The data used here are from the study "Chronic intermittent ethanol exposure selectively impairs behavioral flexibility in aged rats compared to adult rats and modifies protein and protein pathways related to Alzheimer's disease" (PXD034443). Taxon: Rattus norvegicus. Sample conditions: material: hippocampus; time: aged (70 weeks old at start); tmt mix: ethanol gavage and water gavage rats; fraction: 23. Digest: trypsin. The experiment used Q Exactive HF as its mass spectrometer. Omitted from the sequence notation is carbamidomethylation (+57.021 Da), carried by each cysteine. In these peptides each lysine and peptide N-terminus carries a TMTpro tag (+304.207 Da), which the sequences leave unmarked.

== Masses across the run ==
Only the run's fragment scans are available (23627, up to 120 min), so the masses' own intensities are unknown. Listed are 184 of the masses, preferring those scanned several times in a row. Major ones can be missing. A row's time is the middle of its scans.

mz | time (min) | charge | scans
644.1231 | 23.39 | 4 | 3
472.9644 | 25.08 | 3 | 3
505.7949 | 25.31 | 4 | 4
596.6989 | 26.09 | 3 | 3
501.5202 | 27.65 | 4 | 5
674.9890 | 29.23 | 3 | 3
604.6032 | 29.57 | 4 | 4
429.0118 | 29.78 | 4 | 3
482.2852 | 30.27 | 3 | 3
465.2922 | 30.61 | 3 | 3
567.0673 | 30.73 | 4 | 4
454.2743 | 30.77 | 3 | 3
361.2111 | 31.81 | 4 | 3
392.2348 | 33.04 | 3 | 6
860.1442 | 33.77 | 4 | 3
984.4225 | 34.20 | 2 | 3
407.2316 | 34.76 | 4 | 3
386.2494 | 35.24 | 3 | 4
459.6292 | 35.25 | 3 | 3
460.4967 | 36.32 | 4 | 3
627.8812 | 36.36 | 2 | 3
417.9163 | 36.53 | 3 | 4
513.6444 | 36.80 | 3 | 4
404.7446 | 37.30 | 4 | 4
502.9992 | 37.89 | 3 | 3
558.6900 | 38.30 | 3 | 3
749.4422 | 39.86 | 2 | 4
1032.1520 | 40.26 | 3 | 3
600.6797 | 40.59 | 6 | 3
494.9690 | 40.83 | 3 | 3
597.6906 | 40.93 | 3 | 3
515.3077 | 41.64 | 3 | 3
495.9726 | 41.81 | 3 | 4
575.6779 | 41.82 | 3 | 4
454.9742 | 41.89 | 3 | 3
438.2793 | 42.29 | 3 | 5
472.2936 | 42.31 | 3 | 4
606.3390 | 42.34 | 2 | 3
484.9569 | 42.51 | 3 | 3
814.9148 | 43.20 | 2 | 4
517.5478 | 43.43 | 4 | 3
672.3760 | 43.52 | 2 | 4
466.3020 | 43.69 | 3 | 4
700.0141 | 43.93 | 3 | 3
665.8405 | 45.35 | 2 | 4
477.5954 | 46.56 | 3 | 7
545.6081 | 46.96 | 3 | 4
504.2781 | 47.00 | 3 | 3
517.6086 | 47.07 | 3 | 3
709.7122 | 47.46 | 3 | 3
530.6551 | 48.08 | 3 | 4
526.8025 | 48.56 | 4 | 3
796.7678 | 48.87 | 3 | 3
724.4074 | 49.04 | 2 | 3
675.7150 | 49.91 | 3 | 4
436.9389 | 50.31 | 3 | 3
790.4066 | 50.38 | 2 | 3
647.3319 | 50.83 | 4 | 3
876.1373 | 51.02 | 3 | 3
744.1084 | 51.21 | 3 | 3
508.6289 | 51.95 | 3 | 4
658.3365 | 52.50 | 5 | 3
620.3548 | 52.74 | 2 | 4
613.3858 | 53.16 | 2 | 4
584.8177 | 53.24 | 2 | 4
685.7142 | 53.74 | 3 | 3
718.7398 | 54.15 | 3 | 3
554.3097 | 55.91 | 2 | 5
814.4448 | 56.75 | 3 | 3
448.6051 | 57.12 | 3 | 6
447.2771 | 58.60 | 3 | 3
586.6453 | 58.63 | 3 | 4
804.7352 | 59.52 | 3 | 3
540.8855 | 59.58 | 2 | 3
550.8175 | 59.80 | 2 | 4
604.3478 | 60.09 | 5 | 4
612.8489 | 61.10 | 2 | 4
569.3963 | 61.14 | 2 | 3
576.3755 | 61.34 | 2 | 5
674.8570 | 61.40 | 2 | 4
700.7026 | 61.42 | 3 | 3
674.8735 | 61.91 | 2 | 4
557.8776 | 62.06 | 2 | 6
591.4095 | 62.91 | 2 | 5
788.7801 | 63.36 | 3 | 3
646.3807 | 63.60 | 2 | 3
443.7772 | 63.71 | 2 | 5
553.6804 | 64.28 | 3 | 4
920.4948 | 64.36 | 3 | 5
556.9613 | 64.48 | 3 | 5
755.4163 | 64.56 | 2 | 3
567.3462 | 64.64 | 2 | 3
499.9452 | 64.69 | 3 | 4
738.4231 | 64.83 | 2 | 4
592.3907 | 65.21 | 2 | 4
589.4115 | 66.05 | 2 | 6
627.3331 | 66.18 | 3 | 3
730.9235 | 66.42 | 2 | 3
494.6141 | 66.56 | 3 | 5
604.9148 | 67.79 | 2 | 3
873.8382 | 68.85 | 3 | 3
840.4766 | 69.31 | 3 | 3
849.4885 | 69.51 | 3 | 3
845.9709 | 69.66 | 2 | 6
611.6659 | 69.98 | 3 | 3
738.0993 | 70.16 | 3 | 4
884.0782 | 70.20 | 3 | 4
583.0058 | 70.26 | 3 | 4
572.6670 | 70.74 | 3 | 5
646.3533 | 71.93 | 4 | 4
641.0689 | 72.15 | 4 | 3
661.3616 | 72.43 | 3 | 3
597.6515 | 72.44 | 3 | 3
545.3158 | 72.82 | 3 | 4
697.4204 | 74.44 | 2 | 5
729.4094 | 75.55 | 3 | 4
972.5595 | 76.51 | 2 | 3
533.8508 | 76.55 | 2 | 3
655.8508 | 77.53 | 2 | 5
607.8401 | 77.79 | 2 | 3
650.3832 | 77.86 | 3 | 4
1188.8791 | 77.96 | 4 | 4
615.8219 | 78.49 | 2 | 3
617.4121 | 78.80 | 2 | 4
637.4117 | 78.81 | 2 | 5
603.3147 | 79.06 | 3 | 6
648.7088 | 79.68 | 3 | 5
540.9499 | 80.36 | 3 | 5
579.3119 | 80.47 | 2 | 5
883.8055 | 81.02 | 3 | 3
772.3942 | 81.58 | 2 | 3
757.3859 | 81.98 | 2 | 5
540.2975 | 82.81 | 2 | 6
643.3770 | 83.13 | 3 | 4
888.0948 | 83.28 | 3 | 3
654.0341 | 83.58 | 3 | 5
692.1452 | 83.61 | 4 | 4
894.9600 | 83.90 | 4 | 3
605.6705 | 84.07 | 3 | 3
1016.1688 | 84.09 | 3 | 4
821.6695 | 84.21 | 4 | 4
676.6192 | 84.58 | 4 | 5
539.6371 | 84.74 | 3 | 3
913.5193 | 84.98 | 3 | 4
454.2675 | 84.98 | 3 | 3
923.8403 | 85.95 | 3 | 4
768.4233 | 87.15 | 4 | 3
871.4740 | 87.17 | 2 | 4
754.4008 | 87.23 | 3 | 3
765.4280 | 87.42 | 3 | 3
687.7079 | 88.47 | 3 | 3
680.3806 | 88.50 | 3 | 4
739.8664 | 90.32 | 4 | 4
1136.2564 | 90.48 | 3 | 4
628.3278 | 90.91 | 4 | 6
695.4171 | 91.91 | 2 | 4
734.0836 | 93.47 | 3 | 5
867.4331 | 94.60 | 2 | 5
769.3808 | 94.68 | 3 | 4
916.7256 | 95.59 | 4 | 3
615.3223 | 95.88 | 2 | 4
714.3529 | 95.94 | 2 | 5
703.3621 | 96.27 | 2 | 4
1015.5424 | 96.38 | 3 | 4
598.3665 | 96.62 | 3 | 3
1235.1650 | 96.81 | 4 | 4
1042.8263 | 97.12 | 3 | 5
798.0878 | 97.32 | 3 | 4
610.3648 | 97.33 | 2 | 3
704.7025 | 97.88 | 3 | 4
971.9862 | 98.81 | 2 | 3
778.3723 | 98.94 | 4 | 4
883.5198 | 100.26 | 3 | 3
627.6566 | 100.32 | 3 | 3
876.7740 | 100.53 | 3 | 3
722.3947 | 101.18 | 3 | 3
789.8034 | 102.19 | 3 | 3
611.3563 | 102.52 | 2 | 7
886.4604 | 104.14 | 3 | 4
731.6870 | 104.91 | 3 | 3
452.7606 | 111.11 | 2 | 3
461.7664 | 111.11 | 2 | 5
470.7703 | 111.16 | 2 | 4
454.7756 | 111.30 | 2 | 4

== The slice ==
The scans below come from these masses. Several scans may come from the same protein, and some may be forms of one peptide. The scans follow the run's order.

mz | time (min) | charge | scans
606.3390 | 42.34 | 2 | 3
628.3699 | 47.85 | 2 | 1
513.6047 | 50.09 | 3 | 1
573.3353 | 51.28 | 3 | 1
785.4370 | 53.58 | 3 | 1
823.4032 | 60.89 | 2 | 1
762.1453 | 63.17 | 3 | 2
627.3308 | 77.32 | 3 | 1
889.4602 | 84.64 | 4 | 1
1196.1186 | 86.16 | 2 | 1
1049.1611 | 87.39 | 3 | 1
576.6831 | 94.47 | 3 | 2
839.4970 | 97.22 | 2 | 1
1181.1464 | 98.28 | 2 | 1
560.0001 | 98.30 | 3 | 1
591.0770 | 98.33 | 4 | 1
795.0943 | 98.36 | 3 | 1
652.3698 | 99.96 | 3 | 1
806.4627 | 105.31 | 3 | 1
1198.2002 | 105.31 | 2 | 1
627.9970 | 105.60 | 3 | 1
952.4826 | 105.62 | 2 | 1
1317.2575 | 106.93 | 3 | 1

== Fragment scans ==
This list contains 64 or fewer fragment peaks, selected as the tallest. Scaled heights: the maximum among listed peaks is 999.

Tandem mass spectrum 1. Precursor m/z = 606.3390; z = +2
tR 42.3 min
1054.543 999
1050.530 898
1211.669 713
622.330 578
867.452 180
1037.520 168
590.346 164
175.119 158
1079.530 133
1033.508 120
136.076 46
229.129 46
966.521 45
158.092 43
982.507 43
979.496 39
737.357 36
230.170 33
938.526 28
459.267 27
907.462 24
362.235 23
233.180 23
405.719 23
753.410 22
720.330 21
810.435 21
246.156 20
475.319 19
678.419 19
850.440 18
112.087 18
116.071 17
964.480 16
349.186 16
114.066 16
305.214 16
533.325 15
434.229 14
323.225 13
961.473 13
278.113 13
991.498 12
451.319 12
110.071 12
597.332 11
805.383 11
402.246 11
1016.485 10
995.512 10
Peak annotations: 112.087 [immonium R-NH3]; 136.076 [immonium Y]; 158.092 [y1-NH3]; 175.119 [y1]; 229.129 [y2-NH3]; 246.156 [y2]; 278.113 [internal YGG]; 305.214 [tag ion]; 362.235 [b1]; 402.246 [y4]; 459.267 [y5]; 475.319 [b2]; 590.346 [b3]; 597.332 [precursor-H2O²⁺]; 622.330 [y6]; 720.330 [y7-NH3]; 737.357 [y7]; 753.410 [b4]; 810.435 [b5]; 850.440 [y8]; 867.452 [b6]; 938.526 [a7]; 966.521 [b7]; 1211.669 [precursor]
Peptide: GLDYGGVAR
Estimated confidence: 0.99

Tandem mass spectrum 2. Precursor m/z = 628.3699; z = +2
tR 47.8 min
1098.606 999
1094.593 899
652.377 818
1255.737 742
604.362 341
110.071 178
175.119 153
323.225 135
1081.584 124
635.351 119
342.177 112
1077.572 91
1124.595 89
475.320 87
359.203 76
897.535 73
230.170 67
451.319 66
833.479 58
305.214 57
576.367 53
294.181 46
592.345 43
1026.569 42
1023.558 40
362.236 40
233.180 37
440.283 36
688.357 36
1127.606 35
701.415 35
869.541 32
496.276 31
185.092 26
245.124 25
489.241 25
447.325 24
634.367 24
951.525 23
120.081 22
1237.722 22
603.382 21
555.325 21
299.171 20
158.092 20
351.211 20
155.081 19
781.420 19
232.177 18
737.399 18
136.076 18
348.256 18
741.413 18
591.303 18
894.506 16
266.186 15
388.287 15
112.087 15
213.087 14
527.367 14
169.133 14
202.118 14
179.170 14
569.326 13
Peak annotations: 112.087 [immonium R-NH3]; 158.092 [y1-NH3]; 175.119 [y1]; 245.124 [y2-NH3]; 294.181 [internal PPV]; 305.214 [tag ion]; 342.177 [y3-NH3]; 359.203 [y3]; 362.236 [b1]; 447.325 [a2]; 475.320 [b2]; 555.325 [y5]; 576.367 [a3]; 604.362 [b3]; 634.367 [y6-H2O]; 635.351 [y6-NH3]; 652.377 [y6]; 701.415 [b4]; 781.420 [y7]; 869.541 [a6]; 894.506 [y8]; 897.535 [b6]; 1255.737 [precursor]
Peptide: GLEPPVPSR
Estimated confidence: 0.99

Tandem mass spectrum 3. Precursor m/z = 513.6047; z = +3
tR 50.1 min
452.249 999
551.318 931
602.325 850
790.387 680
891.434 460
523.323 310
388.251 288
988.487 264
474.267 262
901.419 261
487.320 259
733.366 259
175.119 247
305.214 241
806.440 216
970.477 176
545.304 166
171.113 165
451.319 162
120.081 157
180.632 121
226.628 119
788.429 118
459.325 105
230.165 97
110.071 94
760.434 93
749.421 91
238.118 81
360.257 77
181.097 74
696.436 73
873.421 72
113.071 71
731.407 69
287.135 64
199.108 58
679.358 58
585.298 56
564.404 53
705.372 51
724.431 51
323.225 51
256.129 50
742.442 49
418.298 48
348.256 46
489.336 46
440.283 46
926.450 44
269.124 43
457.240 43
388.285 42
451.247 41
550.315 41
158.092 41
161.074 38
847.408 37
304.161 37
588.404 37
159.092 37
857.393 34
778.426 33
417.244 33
Peak annotations: 158.092 [y1-NH3]; 171.113 [internal GL]; 175.119 [y1]; 181.097 [internal PT-H2O]; 199.108 [internal PT]; 238.118 [internal PTG-H2O]; 256.129 [internal PTG]; 287.135 [y2-NH3]; 304.161 [y2]; 305.214 [tag ion]; 417.244 [y3]; 452.249 [b1]; 457.240 [y4-NH3]; 474.267 [y4]; 487.320 [b2-CH4SO]; 523.323 [a2]; 545.304 [y5]; 551.318 [b2]; 585.298 [y6-NH3]; 602.325 [y6]; 731.407 [b4-H2O]; 733.366 [y7]; 742.442 [b5-CH4SO]; 749.421 [b4]; 788.429 [b5-H2O]; 790.387 [y8]; 806.440 [b5]; 873.421 [y9-H2O]; 891.434 [y9]; 970.477 [y10-H2O]; 988.487 [y10]
Peptide: M(+15.99)VPTGMGAGLER
Estimated confidence: 0.99

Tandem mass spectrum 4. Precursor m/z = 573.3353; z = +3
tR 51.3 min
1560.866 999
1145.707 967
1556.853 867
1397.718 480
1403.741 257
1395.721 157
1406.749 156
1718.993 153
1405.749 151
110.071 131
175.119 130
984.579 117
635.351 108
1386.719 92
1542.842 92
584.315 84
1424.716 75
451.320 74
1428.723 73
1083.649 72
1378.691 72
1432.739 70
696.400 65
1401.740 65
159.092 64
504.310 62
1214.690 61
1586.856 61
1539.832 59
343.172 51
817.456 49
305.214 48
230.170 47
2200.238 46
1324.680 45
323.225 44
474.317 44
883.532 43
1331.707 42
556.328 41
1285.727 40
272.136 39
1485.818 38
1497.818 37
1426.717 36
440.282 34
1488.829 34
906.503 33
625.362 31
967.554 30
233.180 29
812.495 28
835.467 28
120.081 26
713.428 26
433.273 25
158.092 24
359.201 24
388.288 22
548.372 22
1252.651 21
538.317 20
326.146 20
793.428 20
Peak annotations: 120.081 [immonium F]; 305.214 [tag ion]; 359.201 [b3-NH3²⁺]; 451.320 [y1]; 548.372 [y2]; 817.456 [b4-H2O]; 835.467 [b4]; 883.532 [y5]; 967.554 [y6-NH3]; 984.579 [y6]
Peptide: LRCTFTSPK
Estimated confidence: 0.70

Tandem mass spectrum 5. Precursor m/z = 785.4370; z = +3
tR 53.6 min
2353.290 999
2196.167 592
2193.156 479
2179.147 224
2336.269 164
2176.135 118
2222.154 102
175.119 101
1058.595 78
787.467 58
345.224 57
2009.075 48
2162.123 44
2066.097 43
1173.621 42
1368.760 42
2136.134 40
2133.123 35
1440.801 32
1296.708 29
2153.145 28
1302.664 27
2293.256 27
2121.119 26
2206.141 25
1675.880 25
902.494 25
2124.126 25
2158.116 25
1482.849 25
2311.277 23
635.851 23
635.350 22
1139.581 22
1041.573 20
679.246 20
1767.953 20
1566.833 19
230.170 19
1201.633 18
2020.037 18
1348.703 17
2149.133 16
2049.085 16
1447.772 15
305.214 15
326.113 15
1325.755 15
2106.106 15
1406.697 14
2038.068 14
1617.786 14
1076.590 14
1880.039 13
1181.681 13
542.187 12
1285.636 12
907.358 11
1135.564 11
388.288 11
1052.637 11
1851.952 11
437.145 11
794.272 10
Peak annotations: 175.119 [y1]; 305.214 [tag ion]; 345.224 [y3]; 787.467 [y7]; 902.494 [y8]; 1041.573 [y9-NH3]; 1052.637 [b3]; 1058.595 [y9]; 1173.621 [y10]; 1181.681 [b4]; 1285.636 [y11-NH3]; 1296.708 [b5]; 1302.664 [y11]; 1617.786 [y13]; 1767.953 [b9]; 2049.085 [b12-H2O]
Peptide: KWEEDRDTVIEGLR
Estimated confidence: 0.90

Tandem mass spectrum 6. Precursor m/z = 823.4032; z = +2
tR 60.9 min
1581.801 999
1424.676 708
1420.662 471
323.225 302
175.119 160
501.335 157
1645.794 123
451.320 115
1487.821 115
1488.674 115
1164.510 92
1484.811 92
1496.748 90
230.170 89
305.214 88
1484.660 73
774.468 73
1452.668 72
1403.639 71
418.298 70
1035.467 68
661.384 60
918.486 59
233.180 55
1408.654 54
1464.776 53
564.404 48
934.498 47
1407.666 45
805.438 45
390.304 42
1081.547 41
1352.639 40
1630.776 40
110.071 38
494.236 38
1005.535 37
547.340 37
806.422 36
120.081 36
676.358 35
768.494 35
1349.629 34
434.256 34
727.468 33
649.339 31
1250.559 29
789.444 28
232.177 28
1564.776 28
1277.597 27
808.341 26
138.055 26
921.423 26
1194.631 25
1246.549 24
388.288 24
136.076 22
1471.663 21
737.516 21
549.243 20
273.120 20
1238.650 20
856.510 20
Peak annotations: 120.081 [immonium F]; 175.119 [y1]; 273.120 [y2-NH3]; 305.214 [tag ion]; 390.304 [a1]; 418.298 [b1]; 494.236 [y4]; 547.340 [b2]; 661.384 [b3]; 774.468 [b4]; 808.341 [y7-CH4SO]; 921.423 [y8-CH4SO]; 934.498 [b5]; 1005.535 [b6]; 1035.467 [y9-CH4SO]; 1164.510 [y10-CH4SO]; 1645.794 [precursor]
Peptide: IENLCAM(+15.99)GFDR
Estimated confidence: 0.90

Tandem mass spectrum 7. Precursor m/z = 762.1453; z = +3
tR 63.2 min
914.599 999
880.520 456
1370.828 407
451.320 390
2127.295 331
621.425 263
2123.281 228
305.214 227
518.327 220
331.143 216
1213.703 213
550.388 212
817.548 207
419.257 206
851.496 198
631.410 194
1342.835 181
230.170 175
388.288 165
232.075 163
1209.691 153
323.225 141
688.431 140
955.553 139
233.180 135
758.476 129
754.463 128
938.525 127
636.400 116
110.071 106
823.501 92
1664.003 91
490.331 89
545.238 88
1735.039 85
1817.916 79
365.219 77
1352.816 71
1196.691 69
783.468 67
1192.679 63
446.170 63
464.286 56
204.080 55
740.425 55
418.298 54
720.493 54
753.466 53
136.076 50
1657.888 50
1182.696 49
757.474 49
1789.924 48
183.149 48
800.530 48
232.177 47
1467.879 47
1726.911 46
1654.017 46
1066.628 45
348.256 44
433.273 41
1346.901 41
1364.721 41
Peak annotations: 136.076 [immonium Y]; 305.214 [tag ion]; 365.219 [internal PPVA]; 419.257 [b1]; 451.320 [y1]; 464.286 [internal PPVAV]; 490.331 [a2]; 518.327 [b2]; 550.388 [y2]; 621.425 [y3]; 631.410 [b3]; 688.431 [b4]; 720.493 [y4]; 740.425 [internal GYSK]; 817.548 [y5]; 823.501 [b10-H2O²⁺]; 851.496 [b5]; 914.599 [y6]; 938.525 [b6]; 1342.835 [a7]; 1346.901 [y7]; 1352.816 [b7-H2O]; 1370.828 [b7]; 1467.879 [b8]; 1654.017 [y10]; 1664.003 [b10]; 1735.039 [b11]
Peptide: NVLGYSKPPVAVK
Estimated confidence: 0.99

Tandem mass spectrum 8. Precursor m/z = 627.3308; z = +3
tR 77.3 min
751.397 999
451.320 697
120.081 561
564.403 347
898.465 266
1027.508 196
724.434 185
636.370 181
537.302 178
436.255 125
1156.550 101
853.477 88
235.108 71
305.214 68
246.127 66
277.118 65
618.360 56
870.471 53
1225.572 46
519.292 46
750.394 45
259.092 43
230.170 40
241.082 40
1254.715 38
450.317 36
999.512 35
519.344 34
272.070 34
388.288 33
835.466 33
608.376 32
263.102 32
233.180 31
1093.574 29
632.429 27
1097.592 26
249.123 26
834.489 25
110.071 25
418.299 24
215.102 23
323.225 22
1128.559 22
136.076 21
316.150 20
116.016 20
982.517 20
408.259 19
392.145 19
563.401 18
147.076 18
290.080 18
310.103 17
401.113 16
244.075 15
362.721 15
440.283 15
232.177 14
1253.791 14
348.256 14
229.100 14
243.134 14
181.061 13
Peak annotations: 120.081 [immonium F]; 215.102 [internal VD]; 235.108 [internal DF-CO]; 241.082 [internal EE-H2O]; 249.123 [internal FE-CO]; 259.092 [internal EE]; 263.102 [internal DF]; 272.070 [internal EC-H2O]; 277.118 [internal FE]; 290.080 [internal EC]; 305.214 [tag ion]; 316.150 [internal TVD]; 362.721 [y3²⁺]; 392.145 [internal DFE]; 408.259 [a1]; 436.255 [b1]; 451.320 [y1]; 519.292 [b2-H2O]; 537.302 [b2]; 564.403 [y2]; 608.376 [a3]; 618.360 [b3-H2O]; 636.370 [b3]; 724.434 [y3]; 751.397 [b4]; 835.466 [y4-H2O]; 853.477 [y4]; 870.471 [a5]; 898.465 [b5]; 982.517 [y5]; 999.512 [a6]; 1027.508 [b6]; 1128.559 [a7]; 1156.550 [b7]
Peptide: MTVDFEECLK
Estimated confidence: 0.99

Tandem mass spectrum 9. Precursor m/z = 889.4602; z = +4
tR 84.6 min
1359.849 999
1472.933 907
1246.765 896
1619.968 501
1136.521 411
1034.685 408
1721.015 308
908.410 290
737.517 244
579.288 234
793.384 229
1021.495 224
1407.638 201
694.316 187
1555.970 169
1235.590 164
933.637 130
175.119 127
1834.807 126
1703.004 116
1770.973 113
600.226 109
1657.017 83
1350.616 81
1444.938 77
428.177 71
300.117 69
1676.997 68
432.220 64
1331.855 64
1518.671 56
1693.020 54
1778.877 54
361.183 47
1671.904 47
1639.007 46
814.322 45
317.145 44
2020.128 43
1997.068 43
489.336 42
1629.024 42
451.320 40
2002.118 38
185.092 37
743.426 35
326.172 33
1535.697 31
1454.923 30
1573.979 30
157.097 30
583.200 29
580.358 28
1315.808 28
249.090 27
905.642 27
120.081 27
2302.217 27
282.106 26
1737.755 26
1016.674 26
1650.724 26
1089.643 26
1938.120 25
Peak annotations: 120.081 [immonium F]; 157.097 [internal PS-CO]; 175.119 [y1]; 185.092 [internal PS]; 249.090 [internal M(+15.99)T]; 282.106 [internal PSD-H2O]; 300.117 [internal PSD]; 326.172 [internal PDL]; 361.183 [y3]; 428.177 [internal PSDQ]; 432.220 [y4]; 579.288 [y5]; 600.226 [internal PSDQGD]; 694.316 [y6]; 737.517 [b1]; 793.384 [y7]; 905.642 [a3]; 908.410 [y8]; 933.637 [b3]; 1016.674 [b4-H2O]; 1021.495 [y9]; 1034.685 [b4]; 1136.521 [y10]; 1235.590 [y11]; 1246.765 [b6]; 1331.855 [a7]; 1350.616 [y12]; 1359.849 [b7]; 1407.638 [y13]; 1444.938 [a8]; 1454.923 [b8-H2O]; 1472.933 [b8]; 1518.671 [y14-NH3]; 1535.697 [y14]; 1555.970 [b9-CH4SO]; 1619.968 [b9]; 1650.724 [y15]; 1657.017 [b10-CH4SO]; 1693.020 [a10]; 1703.004 [b10-H2O]; 1721.015 [b10]; 1737.755 [y16]; 1834.807 [y17]; 2002.118 [b13-H2O]; 2020.128 [b13]; 2302.217 [b16-H2O]
Peptide: KPVTPDLLM(+15.99)TPSDQGDVDLDVDFAADR
Estimated confidence: 0.99

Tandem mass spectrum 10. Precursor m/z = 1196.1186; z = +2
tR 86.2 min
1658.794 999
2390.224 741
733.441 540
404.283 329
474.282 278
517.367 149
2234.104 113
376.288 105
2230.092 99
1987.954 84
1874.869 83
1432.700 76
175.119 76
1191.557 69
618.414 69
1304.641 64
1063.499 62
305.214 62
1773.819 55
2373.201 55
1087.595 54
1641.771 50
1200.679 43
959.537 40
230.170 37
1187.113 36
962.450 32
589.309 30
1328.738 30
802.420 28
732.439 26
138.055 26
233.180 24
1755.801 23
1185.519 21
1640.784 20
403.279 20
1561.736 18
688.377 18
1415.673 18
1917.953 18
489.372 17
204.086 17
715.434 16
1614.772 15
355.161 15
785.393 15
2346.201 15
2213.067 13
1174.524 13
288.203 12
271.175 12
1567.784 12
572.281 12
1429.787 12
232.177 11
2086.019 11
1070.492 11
Peak annotations: 175.119 [y1]; 271.175 [y2-NH3]; 288.203 [y2]; 305.214 [tag ion]; 355.161 [internal PEQ]; 376.288 [a1]; 404.283 [b1]; 474.282 [y3]; 489.372 [a2]; 517.367 [b2]; 572.281 [y4-NH3]; 589.309 [y4]; 618.414 [b3]; 688.377 [y5]; 715.434 [b4-H2O]; 733.441 [b4]; 785.393 [y6-NH3]; 802.420 [y6]; 959.537 [b6]; 962.450 [y7]; 1063.499 [y8]; 1087.595 [b7]; 1174.524 [y9-NH3]; 1187.113 [precursor-H2O²⁺]; 1191.557 [y9]; 1200.679 [b8]; 1304.641 [y10]; 1328.738 [b9]; 1415.673 [y11-NH3]; 1429.787 [b10]; 1432.700 [y11]; 1561.736 [y12]; 1640.784 [y13-H2O]; 1641.771 [y13-NH3]; 1658.794 [y13]; 1755.801 [y14-H2O]; 1773.819 [y14]; 1874.869 [y15]; 1917.953 [b14]; 1987.954 [y16]; 2086.019 [b15-H2O]
Peptide: VITDPEQLQTCNVDWLR
Estimated confidence: 0.99

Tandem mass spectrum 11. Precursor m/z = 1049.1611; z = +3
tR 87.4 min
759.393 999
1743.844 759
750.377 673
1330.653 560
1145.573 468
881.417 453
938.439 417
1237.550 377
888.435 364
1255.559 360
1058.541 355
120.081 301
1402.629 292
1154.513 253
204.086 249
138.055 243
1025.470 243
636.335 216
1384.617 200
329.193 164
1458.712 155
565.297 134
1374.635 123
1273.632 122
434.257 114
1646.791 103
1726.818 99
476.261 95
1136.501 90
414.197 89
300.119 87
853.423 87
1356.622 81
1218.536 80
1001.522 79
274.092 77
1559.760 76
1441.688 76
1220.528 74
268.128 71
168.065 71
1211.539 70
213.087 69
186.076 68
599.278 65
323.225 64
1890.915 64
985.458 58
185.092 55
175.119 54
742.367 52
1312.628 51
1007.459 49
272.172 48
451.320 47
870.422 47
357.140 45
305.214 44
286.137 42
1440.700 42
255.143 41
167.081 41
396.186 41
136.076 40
Peak annotations: 120.081 [immonium F]; 167.081 [internal PS-H2O]; 175.119 [y1]; 185.092 [internal PS]; 255.143 [y2-NH3]; 268.128 [internal PST-H2O]; 272.172 [y2]; 286.137 [internal PST]; 305.214 [tag ion]; 329.193 [y3]; 414.197 [internal PSTQ]; 434.257 [b1]; 476.261 [y4]; 565.297 [b2]; 599.278 [internal PSTQGQ]; 636.335 [b3]; 742.367 [y6-NH3]; 750.377 [b4]; 759.393 [y6]; 853.423 [a5]; 870.422 [y7-H2O]; 881.417 [b5]; 888.435 [y7]; 938.439 [b6]; 1001.522 [y8]; 1007.459 [b7-H2O]; 1025.470 [b7]; 1058.541 [y9]; 1136.501 [b8-H2O]; 1145.573 [y10]; 1154.513 [b8]; 1237.550 [b9-H2O]; 1255.559 [b9]; 1273.632 [y11]; 1330.653 [y12]; 1356.622 [y25²⁺]; 1374.635 [a10]; 1384.617 [b10-H2O]; 1402.629 [b10]; 1440.700 [y13-H2O]; 1441.688 [y13-NH3]; 1458.712 [y13]; 1559.760 [y14]; 1646.791 [y15]; 1726.818 [y16-NH3]; 1743.844 [y16]; 1890.915 [y17]
Peptide: EMANMGSETFPSTQGQSGIEPWFGPR
Estimated confidence: 0.99

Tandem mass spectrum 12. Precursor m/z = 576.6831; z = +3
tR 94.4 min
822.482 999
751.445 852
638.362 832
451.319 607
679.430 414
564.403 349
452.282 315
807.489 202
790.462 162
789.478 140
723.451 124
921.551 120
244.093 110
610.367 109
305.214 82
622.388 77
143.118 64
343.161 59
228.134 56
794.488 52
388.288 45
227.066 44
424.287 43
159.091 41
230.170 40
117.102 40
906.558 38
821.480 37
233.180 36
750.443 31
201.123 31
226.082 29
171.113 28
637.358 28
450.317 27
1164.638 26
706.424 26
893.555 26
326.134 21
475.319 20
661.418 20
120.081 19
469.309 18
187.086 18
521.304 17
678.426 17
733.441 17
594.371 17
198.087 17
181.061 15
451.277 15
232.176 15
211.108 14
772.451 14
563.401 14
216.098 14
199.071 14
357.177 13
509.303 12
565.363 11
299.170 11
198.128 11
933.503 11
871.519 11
Peak annotations: 120.081 [immonium F]; 143.118 [internal AV-CO]; 159.091 [immonium W]; 171.113 [internal AV]; 216.098 [internal QD-CO]; 228.134 [internal VQ]; 244.093 [internal QD]; 299.170 [internal AVQ]; 305.214 [tag ion]; 343.161 [internal VQD]; 357.177 [internal QDL]; 424.287 [a1]; 451.319 [y1]; 452.282 [b1]; 564.403 [y2]; 610.367 [a2]; 638.362 [b2]; 661.418 [y3-H2O]; 679.430 [y3]; 723.451 [a3]; 733.441 [b3-H2O]; 751.445 [b3]; 789.478 [y4-H2O]; 790.462 [y4-NH3]; 794.488 [a4]; 807.489 [y4]; 822.482 [b4]; 893.555 [a5]; 906.558 [y5]; 921.551 [b5]; 1164.638 [b7]
Peptide: FWLAVQDLK
Estimated confidence: 0.99

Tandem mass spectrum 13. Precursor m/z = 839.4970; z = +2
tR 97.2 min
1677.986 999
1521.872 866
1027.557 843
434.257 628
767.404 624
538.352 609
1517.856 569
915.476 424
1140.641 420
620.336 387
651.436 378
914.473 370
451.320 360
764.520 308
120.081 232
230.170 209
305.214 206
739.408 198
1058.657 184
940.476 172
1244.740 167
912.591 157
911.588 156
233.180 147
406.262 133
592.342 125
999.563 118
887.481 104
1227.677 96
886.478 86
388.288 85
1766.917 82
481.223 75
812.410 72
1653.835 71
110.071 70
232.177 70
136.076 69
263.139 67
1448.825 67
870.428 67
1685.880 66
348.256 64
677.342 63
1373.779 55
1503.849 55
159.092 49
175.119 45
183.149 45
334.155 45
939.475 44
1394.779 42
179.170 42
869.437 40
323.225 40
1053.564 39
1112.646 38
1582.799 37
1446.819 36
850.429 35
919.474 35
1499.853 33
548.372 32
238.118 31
Peak annotations: 120.081 [immonium F]; 159.092 [immonium W]; 305.214 [tag ion]; 334.155 [internal WF]; 406.262 [a1]; 434.257 [b1]; 451.320 [y1]; 481.223 [internal WFF]; 538.352 [y2]; 592.342 [a2]; 620.336 [b2]; 651.436 [y3]; 739.408 [a3]; 764.520 [y4]; 767.404 [b3]; 886.478 [a4]; 911.588 [y5]; 912.591 [y5 isotope]; 914.473 [b4]; 915.476 [b4 isotope]; 999.563 [a5]; 1027.557 [b5]; 1058.657 [y6]; 1112.646 [a6]; 1140.641 [b6]; 1227.677 [b7]; 1244.740 [y7]; 1677.986 [precursor]
Peptide: EWFFLLSK
Estimated confidence: 0.55
Could also be: EWFFLISK (0.40)
Leucine and isoleucine cannot be told apart here.

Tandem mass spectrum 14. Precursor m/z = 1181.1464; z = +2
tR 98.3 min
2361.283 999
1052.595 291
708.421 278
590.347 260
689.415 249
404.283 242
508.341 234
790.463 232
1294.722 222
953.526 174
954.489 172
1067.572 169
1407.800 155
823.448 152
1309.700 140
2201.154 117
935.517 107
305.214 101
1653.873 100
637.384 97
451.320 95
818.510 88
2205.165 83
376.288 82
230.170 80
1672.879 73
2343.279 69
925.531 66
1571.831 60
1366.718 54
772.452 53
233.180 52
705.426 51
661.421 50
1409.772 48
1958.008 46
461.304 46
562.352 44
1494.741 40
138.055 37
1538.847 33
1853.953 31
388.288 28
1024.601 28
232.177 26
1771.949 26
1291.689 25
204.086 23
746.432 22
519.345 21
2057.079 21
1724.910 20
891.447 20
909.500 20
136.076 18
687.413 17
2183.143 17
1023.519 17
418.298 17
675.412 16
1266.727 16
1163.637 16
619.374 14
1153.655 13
Peak annotations: 136.076 [immonium Y]; 305.214 [tag ion]; 376.288 [a1]; 404.283 [b1]; 451.320 [y1]; 461.304 [b2]; 508.341 [y2]; 562.352 [a3]; 590.347 [b3]; 619.374 [y3-H2O]; 637.384 [y3]; 661.421 [a4]; 689.415 [b4]; 708.421 [y4]; 772.452 [b5-H2O]; 790.463 [b5]; 823.448 [y5]; 925.531 [a6]; 935.517 [b6-H2O]; 953.526 [b6]; 954.489 [y6]; 1024.601 [a7]; 1052.595 [b7]; 1067.572 [y7]; 1266.727 [a9]; 1291.689 [y9-H2O]; 1294.722 [b9]; 1309.700 [y9]; 1407.800 [b10]; 1538.847 [b11]; 1571.831 [y11]; 1653.873 [b12]; 1672.879 [y12]; 1724.910 [b13]; 1771.949 [y13]; 1853.953 [b14]; 1958.008 [y15]; 2361.283 [precursor]
Peptide: VGEVTYVELLMDAEGK
Estimated confidence: 0.99

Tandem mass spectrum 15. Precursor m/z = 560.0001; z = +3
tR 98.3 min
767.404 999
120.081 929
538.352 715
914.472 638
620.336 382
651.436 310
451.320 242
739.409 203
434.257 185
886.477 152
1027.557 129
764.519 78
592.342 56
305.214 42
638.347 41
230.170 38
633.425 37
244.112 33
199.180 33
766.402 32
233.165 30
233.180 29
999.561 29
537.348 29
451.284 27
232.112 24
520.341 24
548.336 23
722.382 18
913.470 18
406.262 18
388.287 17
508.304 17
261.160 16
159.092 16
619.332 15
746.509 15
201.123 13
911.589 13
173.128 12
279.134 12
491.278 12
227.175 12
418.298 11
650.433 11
Peak annotations: 120.081 [immonium F]; 159.092 [immonium W]; 173.128 [internal LS-CO]; 199.180 [internal LL-CO]; 201.123 [internal LS]; 227.175 [internal LL]; 233.165 [internal FL-CO]; 261.160 [internal FL]; 305.214 [tag ion]; 406.262 [a1]; 434.257 [b1]; 451.320 [y1]; 520.341 [y2-H2O]; 538.352 [y2]; 592.342 [a2]; 620.336 [b2]; 633.425 [y3-H2O]; 651.436 [y3]; 739.409 [a3]; 746.509 [y4-H2O]; 764.519 [y4]; 767.404 [b3]; 886.477 [a4]; 911.589 [y5]; 914.472 [b4]; 999.561 [a5]; 1027.557 [b5]
Peptide: EWFFLLSK
Estimated confidence: 0.55
Could also be: EWFFLISK (0.40)
Leucine and isoleucine cannot be told apart here.

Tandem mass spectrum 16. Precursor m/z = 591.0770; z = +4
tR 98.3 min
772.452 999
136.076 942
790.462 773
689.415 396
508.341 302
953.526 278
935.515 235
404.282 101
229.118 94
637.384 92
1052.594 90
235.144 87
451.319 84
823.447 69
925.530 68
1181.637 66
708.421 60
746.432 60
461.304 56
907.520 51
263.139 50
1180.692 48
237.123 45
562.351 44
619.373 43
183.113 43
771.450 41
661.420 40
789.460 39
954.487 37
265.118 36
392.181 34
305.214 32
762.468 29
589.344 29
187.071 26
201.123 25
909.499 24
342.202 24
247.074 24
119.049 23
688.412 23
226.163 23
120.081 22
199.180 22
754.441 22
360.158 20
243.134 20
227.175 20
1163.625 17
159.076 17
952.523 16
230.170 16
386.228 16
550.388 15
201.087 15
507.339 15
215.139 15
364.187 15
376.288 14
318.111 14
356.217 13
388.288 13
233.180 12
The same neutral mass as scan 14, in a different charge state and at about the same time. Recurring here: that scan's b6, b7, y1, y2, y3, y4, y5 and y6.
Peak annotations: 136.076 [immonium Y]; 159.076 [internal GE-CO]; 183.113 [internal VT-H2O]; 187.071 [internal GE]; 199.180 [internal LL-CO]; 201.087 [internal AE]; 201.123 [internal VT]; 215.139 [internal EL-CO]; 226.163 [y1²⁺]; 227.175 [internal LL]; 229.118 [internal EV]; 235.144 [internal YV-CO]; 237.123 [internal TY-CO]; 243.134 [internal EL]; 247.074 [internal MD]; 263.139 [internal YV]; 265.118 [internal TY]; 305.214 [tag ion]; 318.111 [internal MDA]; 342.202 [internal VEL]; 356.217 [internal ELL]; 360.158 [internal LMD]; 364.187 [internal VTY]; 376.288 [a1]; 392.181 [internal YVE]; 404.282 [b1]; 451.319 [y1]; 461.304 [b2]; 508.341 [y2]; 562.351 [a3]; 619.373 [y3-H2O]; 637.384 [y3]; 661.420 [a4]; 689.415 [b4]; 708.421 [y4]; 762.468 [a5]; 772.452 [b5-H2O]; 790.462 [b5]; 823.447 [y5]; 925.530 [a6]; 935.515 [b6-H2O]; 953.526 [b6]; 954.487 [y6]; 1052.594 [b7]; 1163.625 [b8-H2O]; 1181.637 [b8]
Peptide: VGEVTYVELLMDAEGK
Estimated confidence: 0.99

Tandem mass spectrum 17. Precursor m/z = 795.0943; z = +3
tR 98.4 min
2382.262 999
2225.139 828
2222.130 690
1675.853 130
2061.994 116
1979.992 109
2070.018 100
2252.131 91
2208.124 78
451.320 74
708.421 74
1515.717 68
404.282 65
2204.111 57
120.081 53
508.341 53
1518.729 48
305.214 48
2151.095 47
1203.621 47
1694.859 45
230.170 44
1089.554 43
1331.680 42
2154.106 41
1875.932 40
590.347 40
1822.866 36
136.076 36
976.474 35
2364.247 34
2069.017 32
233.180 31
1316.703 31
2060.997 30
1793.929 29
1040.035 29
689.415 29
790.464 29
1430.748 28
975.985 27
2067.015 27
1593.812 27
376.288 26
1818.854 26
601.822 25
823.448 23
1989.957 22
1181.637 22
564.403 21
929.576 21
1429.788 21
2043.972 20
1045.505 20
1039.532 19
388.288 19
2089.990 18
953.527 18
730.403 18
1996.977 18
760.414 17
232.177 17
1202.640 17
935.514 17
Against scan 16, the neutral mass is about 21.98 Da heavier. The peaks in common include scan 16's b1, b4, b5, b6, b8, y1, y2 and y4. Shifted by that mass: scan 16's y6 to 976.474.
Peak annotations: 136.076 [immonium Y]; 305.214 [tag ion]; 376.288 [a1]; 404.282 [b1]; 451.320 [y1]; 508.341 [y2]; 590.347 [b3]; 601.822 [y8²⁺]; 689.415 [b4]; 708.421 [y4]; 790.464 [b5]; 935.514 [b6-H2O]; 953.527 [b6]; 976.474 [y6]; 1089.554 [y7]; 1181.637 [b8]; 1202.640 [y8]; 1331.680 [y9]; 1430.748 [y10]; 1593.812 [y11]; 1675.853 [b12]; 1694.859 [y12]; 1793.929 [y13]; 1875.932 [b14]; 1979.992 [y15]
Peptide: VGEVTYVELLMDAEGK + a sodium ion in place of a proton (+21.982 Da) (site open)
Estimated confidence: 0.90

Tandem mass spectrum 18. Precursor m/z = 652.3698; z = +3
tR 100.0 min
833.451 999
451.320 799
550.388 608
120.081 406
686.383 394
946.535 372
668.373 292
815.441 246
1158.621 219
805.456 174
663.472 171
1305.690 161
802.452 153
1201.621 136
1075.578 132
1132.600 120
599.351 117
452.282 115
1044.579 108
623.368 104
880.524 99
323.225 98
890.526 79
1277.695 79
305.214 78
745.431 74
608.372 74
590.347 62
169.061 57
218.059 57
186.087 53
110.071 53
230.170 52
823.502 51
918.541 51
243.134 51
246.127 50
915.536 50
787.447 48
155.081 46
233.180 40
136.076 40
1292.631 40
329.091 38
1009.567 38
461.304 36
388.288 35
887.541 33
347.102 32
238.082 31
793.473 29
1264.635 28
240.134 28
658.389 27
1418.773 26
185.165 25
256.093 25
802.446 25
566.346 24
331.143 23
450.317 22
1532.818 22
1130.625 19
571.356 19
Peak annotations: 120.081 [immonium F]; 218.059 [internal GC]; 243.134 [internal IE]; 305.214 [tag ion]; 329.091 [internal EGC-H2O]; 331.143 [internal GCL]; 347.102 [internal EGC]; 451.320 [y1]; 452.282 [b1]; 550.388 [y2]; 571.356 [a2]; 599.351 [b2]; 658.389 [a3]; 663.472 [y3]; 668.373 [b3-H2O]; 686.383 [b3]; 805.456 [a4]; 815.441 [b4-H2O]; 823.502 [y4]; 833.451 [b4]; 880.524 [y5]; 918.541 [a5]; 946.535 [b5]; 1009.567 [y6]; 1075.578 [b6]; 1132.600 [b7]; 1264.635 [a8]; 1292.631 [b8]
Peptide: FFSFIEGCLVK
Estimated confidence: 0.99

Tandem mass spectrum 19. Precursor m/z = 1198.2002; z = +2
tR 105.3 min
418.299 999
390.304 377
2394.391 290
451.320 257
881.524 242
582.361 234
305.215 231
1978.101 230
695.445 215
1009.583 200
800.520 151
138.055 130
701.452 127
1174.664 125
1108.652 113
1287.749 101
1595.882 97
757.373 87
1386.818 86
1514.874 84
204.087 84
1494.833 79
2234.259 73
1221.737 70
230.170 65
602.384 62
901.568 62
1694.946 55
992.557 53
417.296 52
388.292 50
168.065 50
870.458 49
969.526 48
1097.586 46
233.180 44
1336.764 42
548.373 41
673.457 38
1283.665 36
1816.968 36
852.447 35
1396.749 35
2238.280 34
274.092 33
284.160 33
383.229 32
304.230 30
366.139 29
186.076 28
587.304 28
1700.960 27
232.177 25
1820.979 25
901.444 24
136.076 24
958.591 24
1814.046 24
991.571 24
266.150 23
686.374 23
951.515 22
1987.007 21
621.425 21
Peak annotations: 266.150 [internal PSV-H2O]; 284.160 [internal PSV]; 305.215 [tag ion]; 383.229 [internal PSVV]; 390.304 [a1]; 418.299 [b1]; 451.320 [y1]; 582.361 [y2]; 602.384 [b3]; 673.457 [a4]; 695.445 [y3]; 701.452 [b4]; 800.520 [b5]; 881.524 [y4]; 901.568 [b6]; 958.591 [b7]; 992.557 [y5-NH3]; 1009.583 [y5]; 1108.652 [y6]; 1174.664 [b9]; 1221.737 [y7]; 1287.749 [b10]; 1336.764 [y8]; 1386.818 [b11]; 1494.833 [y10]; 1514.874 [b12]; 1595.882 [y11]; 1694.946 [y12]; 1700.960 [b13]; 1814.046 [b14]; 1978.101 [y15]
Peptide: IPSVVTGTDIVQWLMK
Estimated confidence: 0.99

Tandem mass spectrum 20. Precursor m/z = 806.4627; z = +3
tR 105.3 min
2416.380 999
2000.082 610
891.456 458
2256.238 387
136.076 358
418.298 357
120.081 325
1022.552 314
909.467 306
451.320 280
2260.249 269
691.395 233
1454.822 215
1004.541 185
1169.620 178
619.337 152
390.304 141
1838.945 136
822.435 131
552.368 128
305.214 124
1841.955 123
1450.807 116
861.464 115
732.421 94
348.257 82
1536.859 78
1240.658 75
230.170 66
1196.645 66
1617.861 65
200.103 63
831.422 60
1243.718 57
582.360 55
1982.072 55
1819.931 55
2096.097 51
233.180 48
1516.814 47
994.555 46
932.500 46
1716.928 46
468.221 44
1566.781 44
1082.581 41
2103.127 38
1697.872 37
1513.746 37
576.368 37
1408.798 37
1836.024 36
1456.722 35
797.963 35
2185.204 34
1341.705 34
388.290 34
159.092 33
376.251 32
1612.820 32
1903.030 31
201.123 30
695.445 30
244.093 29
Against scan 19, the neutral mass is about 21.98 Da heavier. The peaks in common include that scan's b1, y1, y2 and y3. Moved by the same mass: that scan's b9 to 1196.645, b11 to 1408.798, b12 to 1536.859, b14 to 1836.024, y10 to 1516.814.
Peak annotations: 159.092 [immonium W]; 305.214 [tag ion]; 390.304 [a1]; 418.298 [b1]; 451.320 [y1]; 582.360 [y2]; 695.445 [y3]; 1196.645 [b9]; 1408.798 [b11]; 1516.814 [y10]; 1536.859 [b12]; 1617.861 [y11]; 1716.928 [y12]; 1836.024 [b14]; 1903.030 [y14]; 1982.072 [y15-H2O]; 2000.082 [y15]
Peptide: IPSVVTGTDIVQWLMK with a sodium ion in place of a proton (+21.982 Da); the site is not settled
Estimated confidence: 0.90

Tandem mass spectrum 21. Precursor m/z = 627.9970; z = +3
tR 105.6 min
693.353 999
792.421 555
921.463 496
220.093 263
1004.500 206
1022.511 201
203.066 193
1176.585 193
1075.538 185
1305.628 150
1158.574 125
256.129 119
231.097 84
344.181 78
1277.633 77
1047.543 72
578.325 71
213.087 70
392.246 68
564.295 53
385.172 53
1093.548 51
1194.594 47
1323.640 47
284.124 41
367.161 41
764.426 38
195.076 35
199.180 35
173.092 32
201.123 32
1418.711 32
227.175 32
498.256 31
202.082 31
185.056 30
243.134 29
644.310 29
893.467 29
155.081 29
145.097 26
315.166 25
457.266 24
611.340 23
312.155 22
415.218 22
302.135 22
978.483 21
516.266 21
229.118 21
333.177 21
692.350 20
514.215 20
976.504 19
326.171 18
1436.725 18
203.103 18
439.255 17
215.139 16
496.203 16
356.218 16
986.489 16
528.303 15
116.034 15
Peak annotations: 116.034 [y1-NH3]; 145.097 [internal TA-CO]; 155.081 [internal TA-H2O]; 173.092 [internal TA]; 199.180 [internal LL-CO]; 201.123 [internal LS]; 202.082 [y2-H2O]; 203.066 [y2-NH3]; 203.103 [internal ET-CO]; 213.087 [internal ET-H2O]; 215.139 [internal EL-CO]; 220.093 [y2]; 227.175 [internal LL]; 229.118 [internal VE]; 231.097 [internal ET]; 243.134 [internal EL]; 284.124 [internal ETA-H2O]; 302.135 [internal ETA]; 315.166 [y3-H2O]; 326.171 [internal TEL-H2O]; 333.177 [y3]; 344.181 [internal TEL]; 356.218 [internal ELL]; 392.246 [b1]; 415.218 [internal ATEL]; 457.266 [internal TELL]; 578.325 [b2]; 693.353 [b3]; 764.426 [a4]; 792.421 [b4]; 893.467 [a5]; 921.463 [b5]; 1004.500 [b6-H2O]; 1022.511 [b6]; 1075.538 [b7-H2O]; 1093.548 [b7]; 1176.585 [b8-H2O]; 1194.594 [b8]; 1305.628 [b9-H2O]; 1323.640 [b9]; 1418.711 [b10-H2O]; 1436.725 [b10]
Peptide: SWDVETATELLLSN
Estimated confidence: 0.99

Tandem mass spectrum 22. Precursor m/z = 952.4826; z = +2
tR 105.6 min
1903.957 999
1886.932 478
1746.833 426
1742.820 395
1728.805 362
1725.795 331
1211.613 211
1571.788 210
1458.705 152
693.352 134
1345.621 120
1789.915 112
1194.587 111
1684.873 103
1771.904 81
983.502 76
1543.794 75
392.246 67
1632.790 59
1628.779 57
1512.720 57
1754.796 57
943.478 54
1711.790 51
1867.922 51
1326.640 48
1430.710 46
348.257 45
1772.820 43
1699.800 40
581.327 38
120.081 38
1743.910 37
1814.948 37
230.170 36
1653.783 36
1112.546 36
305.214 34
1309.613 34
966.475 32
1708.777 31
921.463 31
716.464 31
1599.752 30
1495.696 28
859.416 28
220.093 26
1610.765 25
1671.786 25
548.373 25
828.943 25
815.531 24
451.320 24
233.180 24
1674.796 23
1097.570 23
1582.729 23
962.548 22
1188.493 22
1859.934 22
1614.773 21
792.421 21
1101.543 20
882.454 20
Relative to scan 21, the neutral mass is about 21.98 Da heavier. Recurring here: that scan's b1, b3, b4, b5, b8 and y2. Moved by the same mass: that scan's b9 to 1345.621, b10 to 1458.705.
Peak annotations: 220.093 [y2]; 305.214 [tag ion]; 392.246 [b1]; 693.352 [b3]; 792.421 [b4]; 882.454 [y8]; 921.463 [b5]; 943.478 [precursor-H2O²⁺]; 966.475 [y9-NH3]; 983.502 [y9]; 1112.546 [y10]; 1194.587 [b8]; 1211.613 [y11]; 1309.613 [y12-NH3]; 1326.640 [y12]; 1345.621 [b9]; 1430.710 [a10]; 1458.705 [b10]; 1495.696 [y13-NH3]; 1512.720 [y13]; 1543.794 [a11]; 1571.788 [b11]; 1684.873 [b12]; 1743.910 [a13]; 1771.904 [b13]; 1903.957 [precursor]
Peptide: SWDVETATELLLSN and a sodium ion in place of a proton (+21.982 Da), position not fixed by the fragments
Estimated confidence: 0.90

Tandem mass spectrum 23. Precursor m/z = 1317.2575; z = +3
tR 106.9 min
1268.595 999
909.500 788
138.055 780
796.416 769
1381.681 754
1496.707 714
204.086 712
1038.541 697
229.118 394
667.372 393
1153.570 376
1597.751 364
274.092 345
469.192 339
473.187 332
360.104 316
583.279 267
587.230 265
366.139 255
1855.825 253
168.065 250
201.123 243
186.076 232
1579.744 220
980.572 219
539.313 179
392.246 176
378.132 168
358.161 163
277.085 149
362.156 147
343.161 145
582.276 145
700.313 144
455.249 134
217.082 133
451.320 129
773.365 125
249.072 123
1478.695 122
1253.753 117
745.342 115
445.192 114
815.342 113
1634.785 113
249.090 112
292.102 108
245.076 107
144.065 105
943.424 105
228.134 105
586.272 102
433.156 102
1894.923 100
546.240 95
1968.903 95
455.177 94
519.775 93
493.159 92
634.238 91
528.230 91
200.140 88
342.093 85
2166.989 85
Peak annotations: 200.140 [internal IN-CO]; 201.123 [internal DL-CO]; 217.082 [internal DT]; 228.134 [internal IN]; 229.118 [internal DL]; 245.076 [internal ED]; 249.072 [y2]; 249.090 [internal TM(+15.99)]; 277.085 [internal M(+15.99)E]; 342.093 [internal EDD-H2O]; 343.161 [internal DIN]; 358.161 [internal LED]; 360.104 [internal EDD]; 362.156 [y3]; 378.132 [internal TM(+15.99)E]; 392.246 [b1]; 433.156 [internal DTTD]; 445.192 [internal DLDT]; 473.187 [internal LEDD]; 493.159 [internal DTM(+15.99)E]; 539.313 [b2]; 667.372 [b3]; 796.416 [b4]; 909.500 [b5]; 1038.541 [b6]; 1153.570 [b7]; 1268.595 [b8]; 1381.681 [b9]; 1478.695 [b10-H2O]; 1496.707 [b10]; 1579.744 [b11-H2O]; 1597.751 [b11]; 1855.825 [b13-H2O]; 1968.903 [b14-H2O]; 2166.989 [b16-CH4SO]
Peptide: SFQELEDDLDTM(+15.99)ELEDIDTTDINLDEDILDD
Estimated confidence: 0.90

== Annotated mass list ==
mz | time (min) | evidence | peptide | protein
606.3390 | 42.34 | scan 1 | GLDYGGVAR | Nedd4l
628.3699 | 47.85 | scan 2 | GLEPPVPSR | Map4k4
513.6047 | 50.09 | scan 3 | M(+15.99)VPTGMGAGLER | Hnrnpm
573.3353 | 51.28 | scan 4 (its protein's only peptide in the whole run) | LRCTFTSPK (uncertain) | Wls, if the peptide is right (rests on one peptide)
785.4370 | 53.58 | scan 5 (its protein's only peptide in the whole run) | KWEEDRDTVIEGLR | Agpat3 (rests on one peptide)
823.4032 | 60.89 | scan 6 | IENLCAM(+15.99)GFDR | Ube2k
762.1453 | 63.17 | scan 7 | NVLGYSKPPVAVK | D2hgdh
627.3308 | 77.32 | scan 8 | MTVDFEECLK | Acap2
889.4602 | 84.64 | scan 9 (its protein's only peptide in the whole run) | KPVTPDLLM(+15.99)TPSDQGDVDLDVDFAADR | Slc6a7 (rests on one peptide)
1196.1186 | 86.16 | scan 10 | VITDPEQLQTCNVDWLR | D2hgdh
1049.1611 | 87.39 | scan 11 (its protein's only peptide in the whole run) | EMANMGSETFPSTQGQSGIEPWFGPR | Gprasp2 (rests on one peptide)
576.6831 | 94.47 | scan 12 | FWLAVQDLK | Rgs6
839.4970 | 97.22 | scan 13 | EWFFLLSK (I or L uncertain) | Nedd4l
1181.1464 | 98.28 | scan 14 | VGEVTYVELLMDAEGK | Hnrnpm
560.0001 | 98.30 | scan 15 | EWFFLLSK (I or L uncertain) | Nedd4l
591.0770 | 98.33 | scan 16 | VGEVTYVELLMDAEGK | Hnrnpm
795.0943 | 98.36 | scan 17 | VGEVTYVELLMDAEGK, carrying a sodium ion in place of a proton (+21.982 Da) at an undetermined site | Hnrnpm
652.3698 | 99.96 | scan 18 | FFSFIEGCLVK | Map4k4
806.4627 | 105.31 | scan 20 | IPSVVTGTDIVQWLMK plus a sodium ion in place of a proton (+21.982 Da), site not determined | Rgs6
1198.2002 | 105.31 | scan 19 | IPSVVTGTDIVQWLMK | Rgs6
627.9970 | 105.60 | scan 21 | SWDVETATELLLSN | Ube2k
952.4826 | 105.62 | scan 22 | SWDVETATELLLSN plus a sodium ion in place of a proton (+21.982 Da), site not determined | Ube2k
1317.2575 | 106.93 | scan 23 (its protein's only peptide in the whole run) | SFQELEDDLDTM(+15.99)ELEDIDTTDINLDEDILDD | Copb2 (rests on one peptide)

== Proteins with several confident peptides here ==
- Scans 1, 13 and 15: 2 peptides of HECT-type E3 ubiquitin transferase (Nedd4l, A0A0G2JUY1). These scans cover residues 903-919 of its 1221 residues.
- Scans 2 and 18: 2 peptides of non-specific serine/threonine protein kinase (Map4k4, A0A0G2K7W4). These scans cover residues 262-272 and 589-597 of its 1382 residues.
- Scans 3, 14, 16 and 17: 2 peptides of Heterogeneous nuclear ribonucleoprotein M (Hnrnpm, Q62826). These scans cover residues 94-109 and 492-503 of its 690 residues.
- Scans 6, 21 and 22: 2 peptides of Ubiquitin-conjugating enzyme E2 K (Ube2k, A0A8I6A356). These scans cover residues 237-247 and 258-271 of its 271 residues.
- Scans 7 and 10: 2 peptides of D-2-hydroxyglutarate dehydrogenase, mitochondrial (D2hgdh, P84850). These scans cover residues 92-108 and 498-510 of its 535 residues.
- Scans 12, 19 and 20: 2 peptides of Regulator of G-protein signaling 6 (Rgs6, A0A8I6G3X7). These scans cover residues 56-71 and 365-373 of its 552 residues.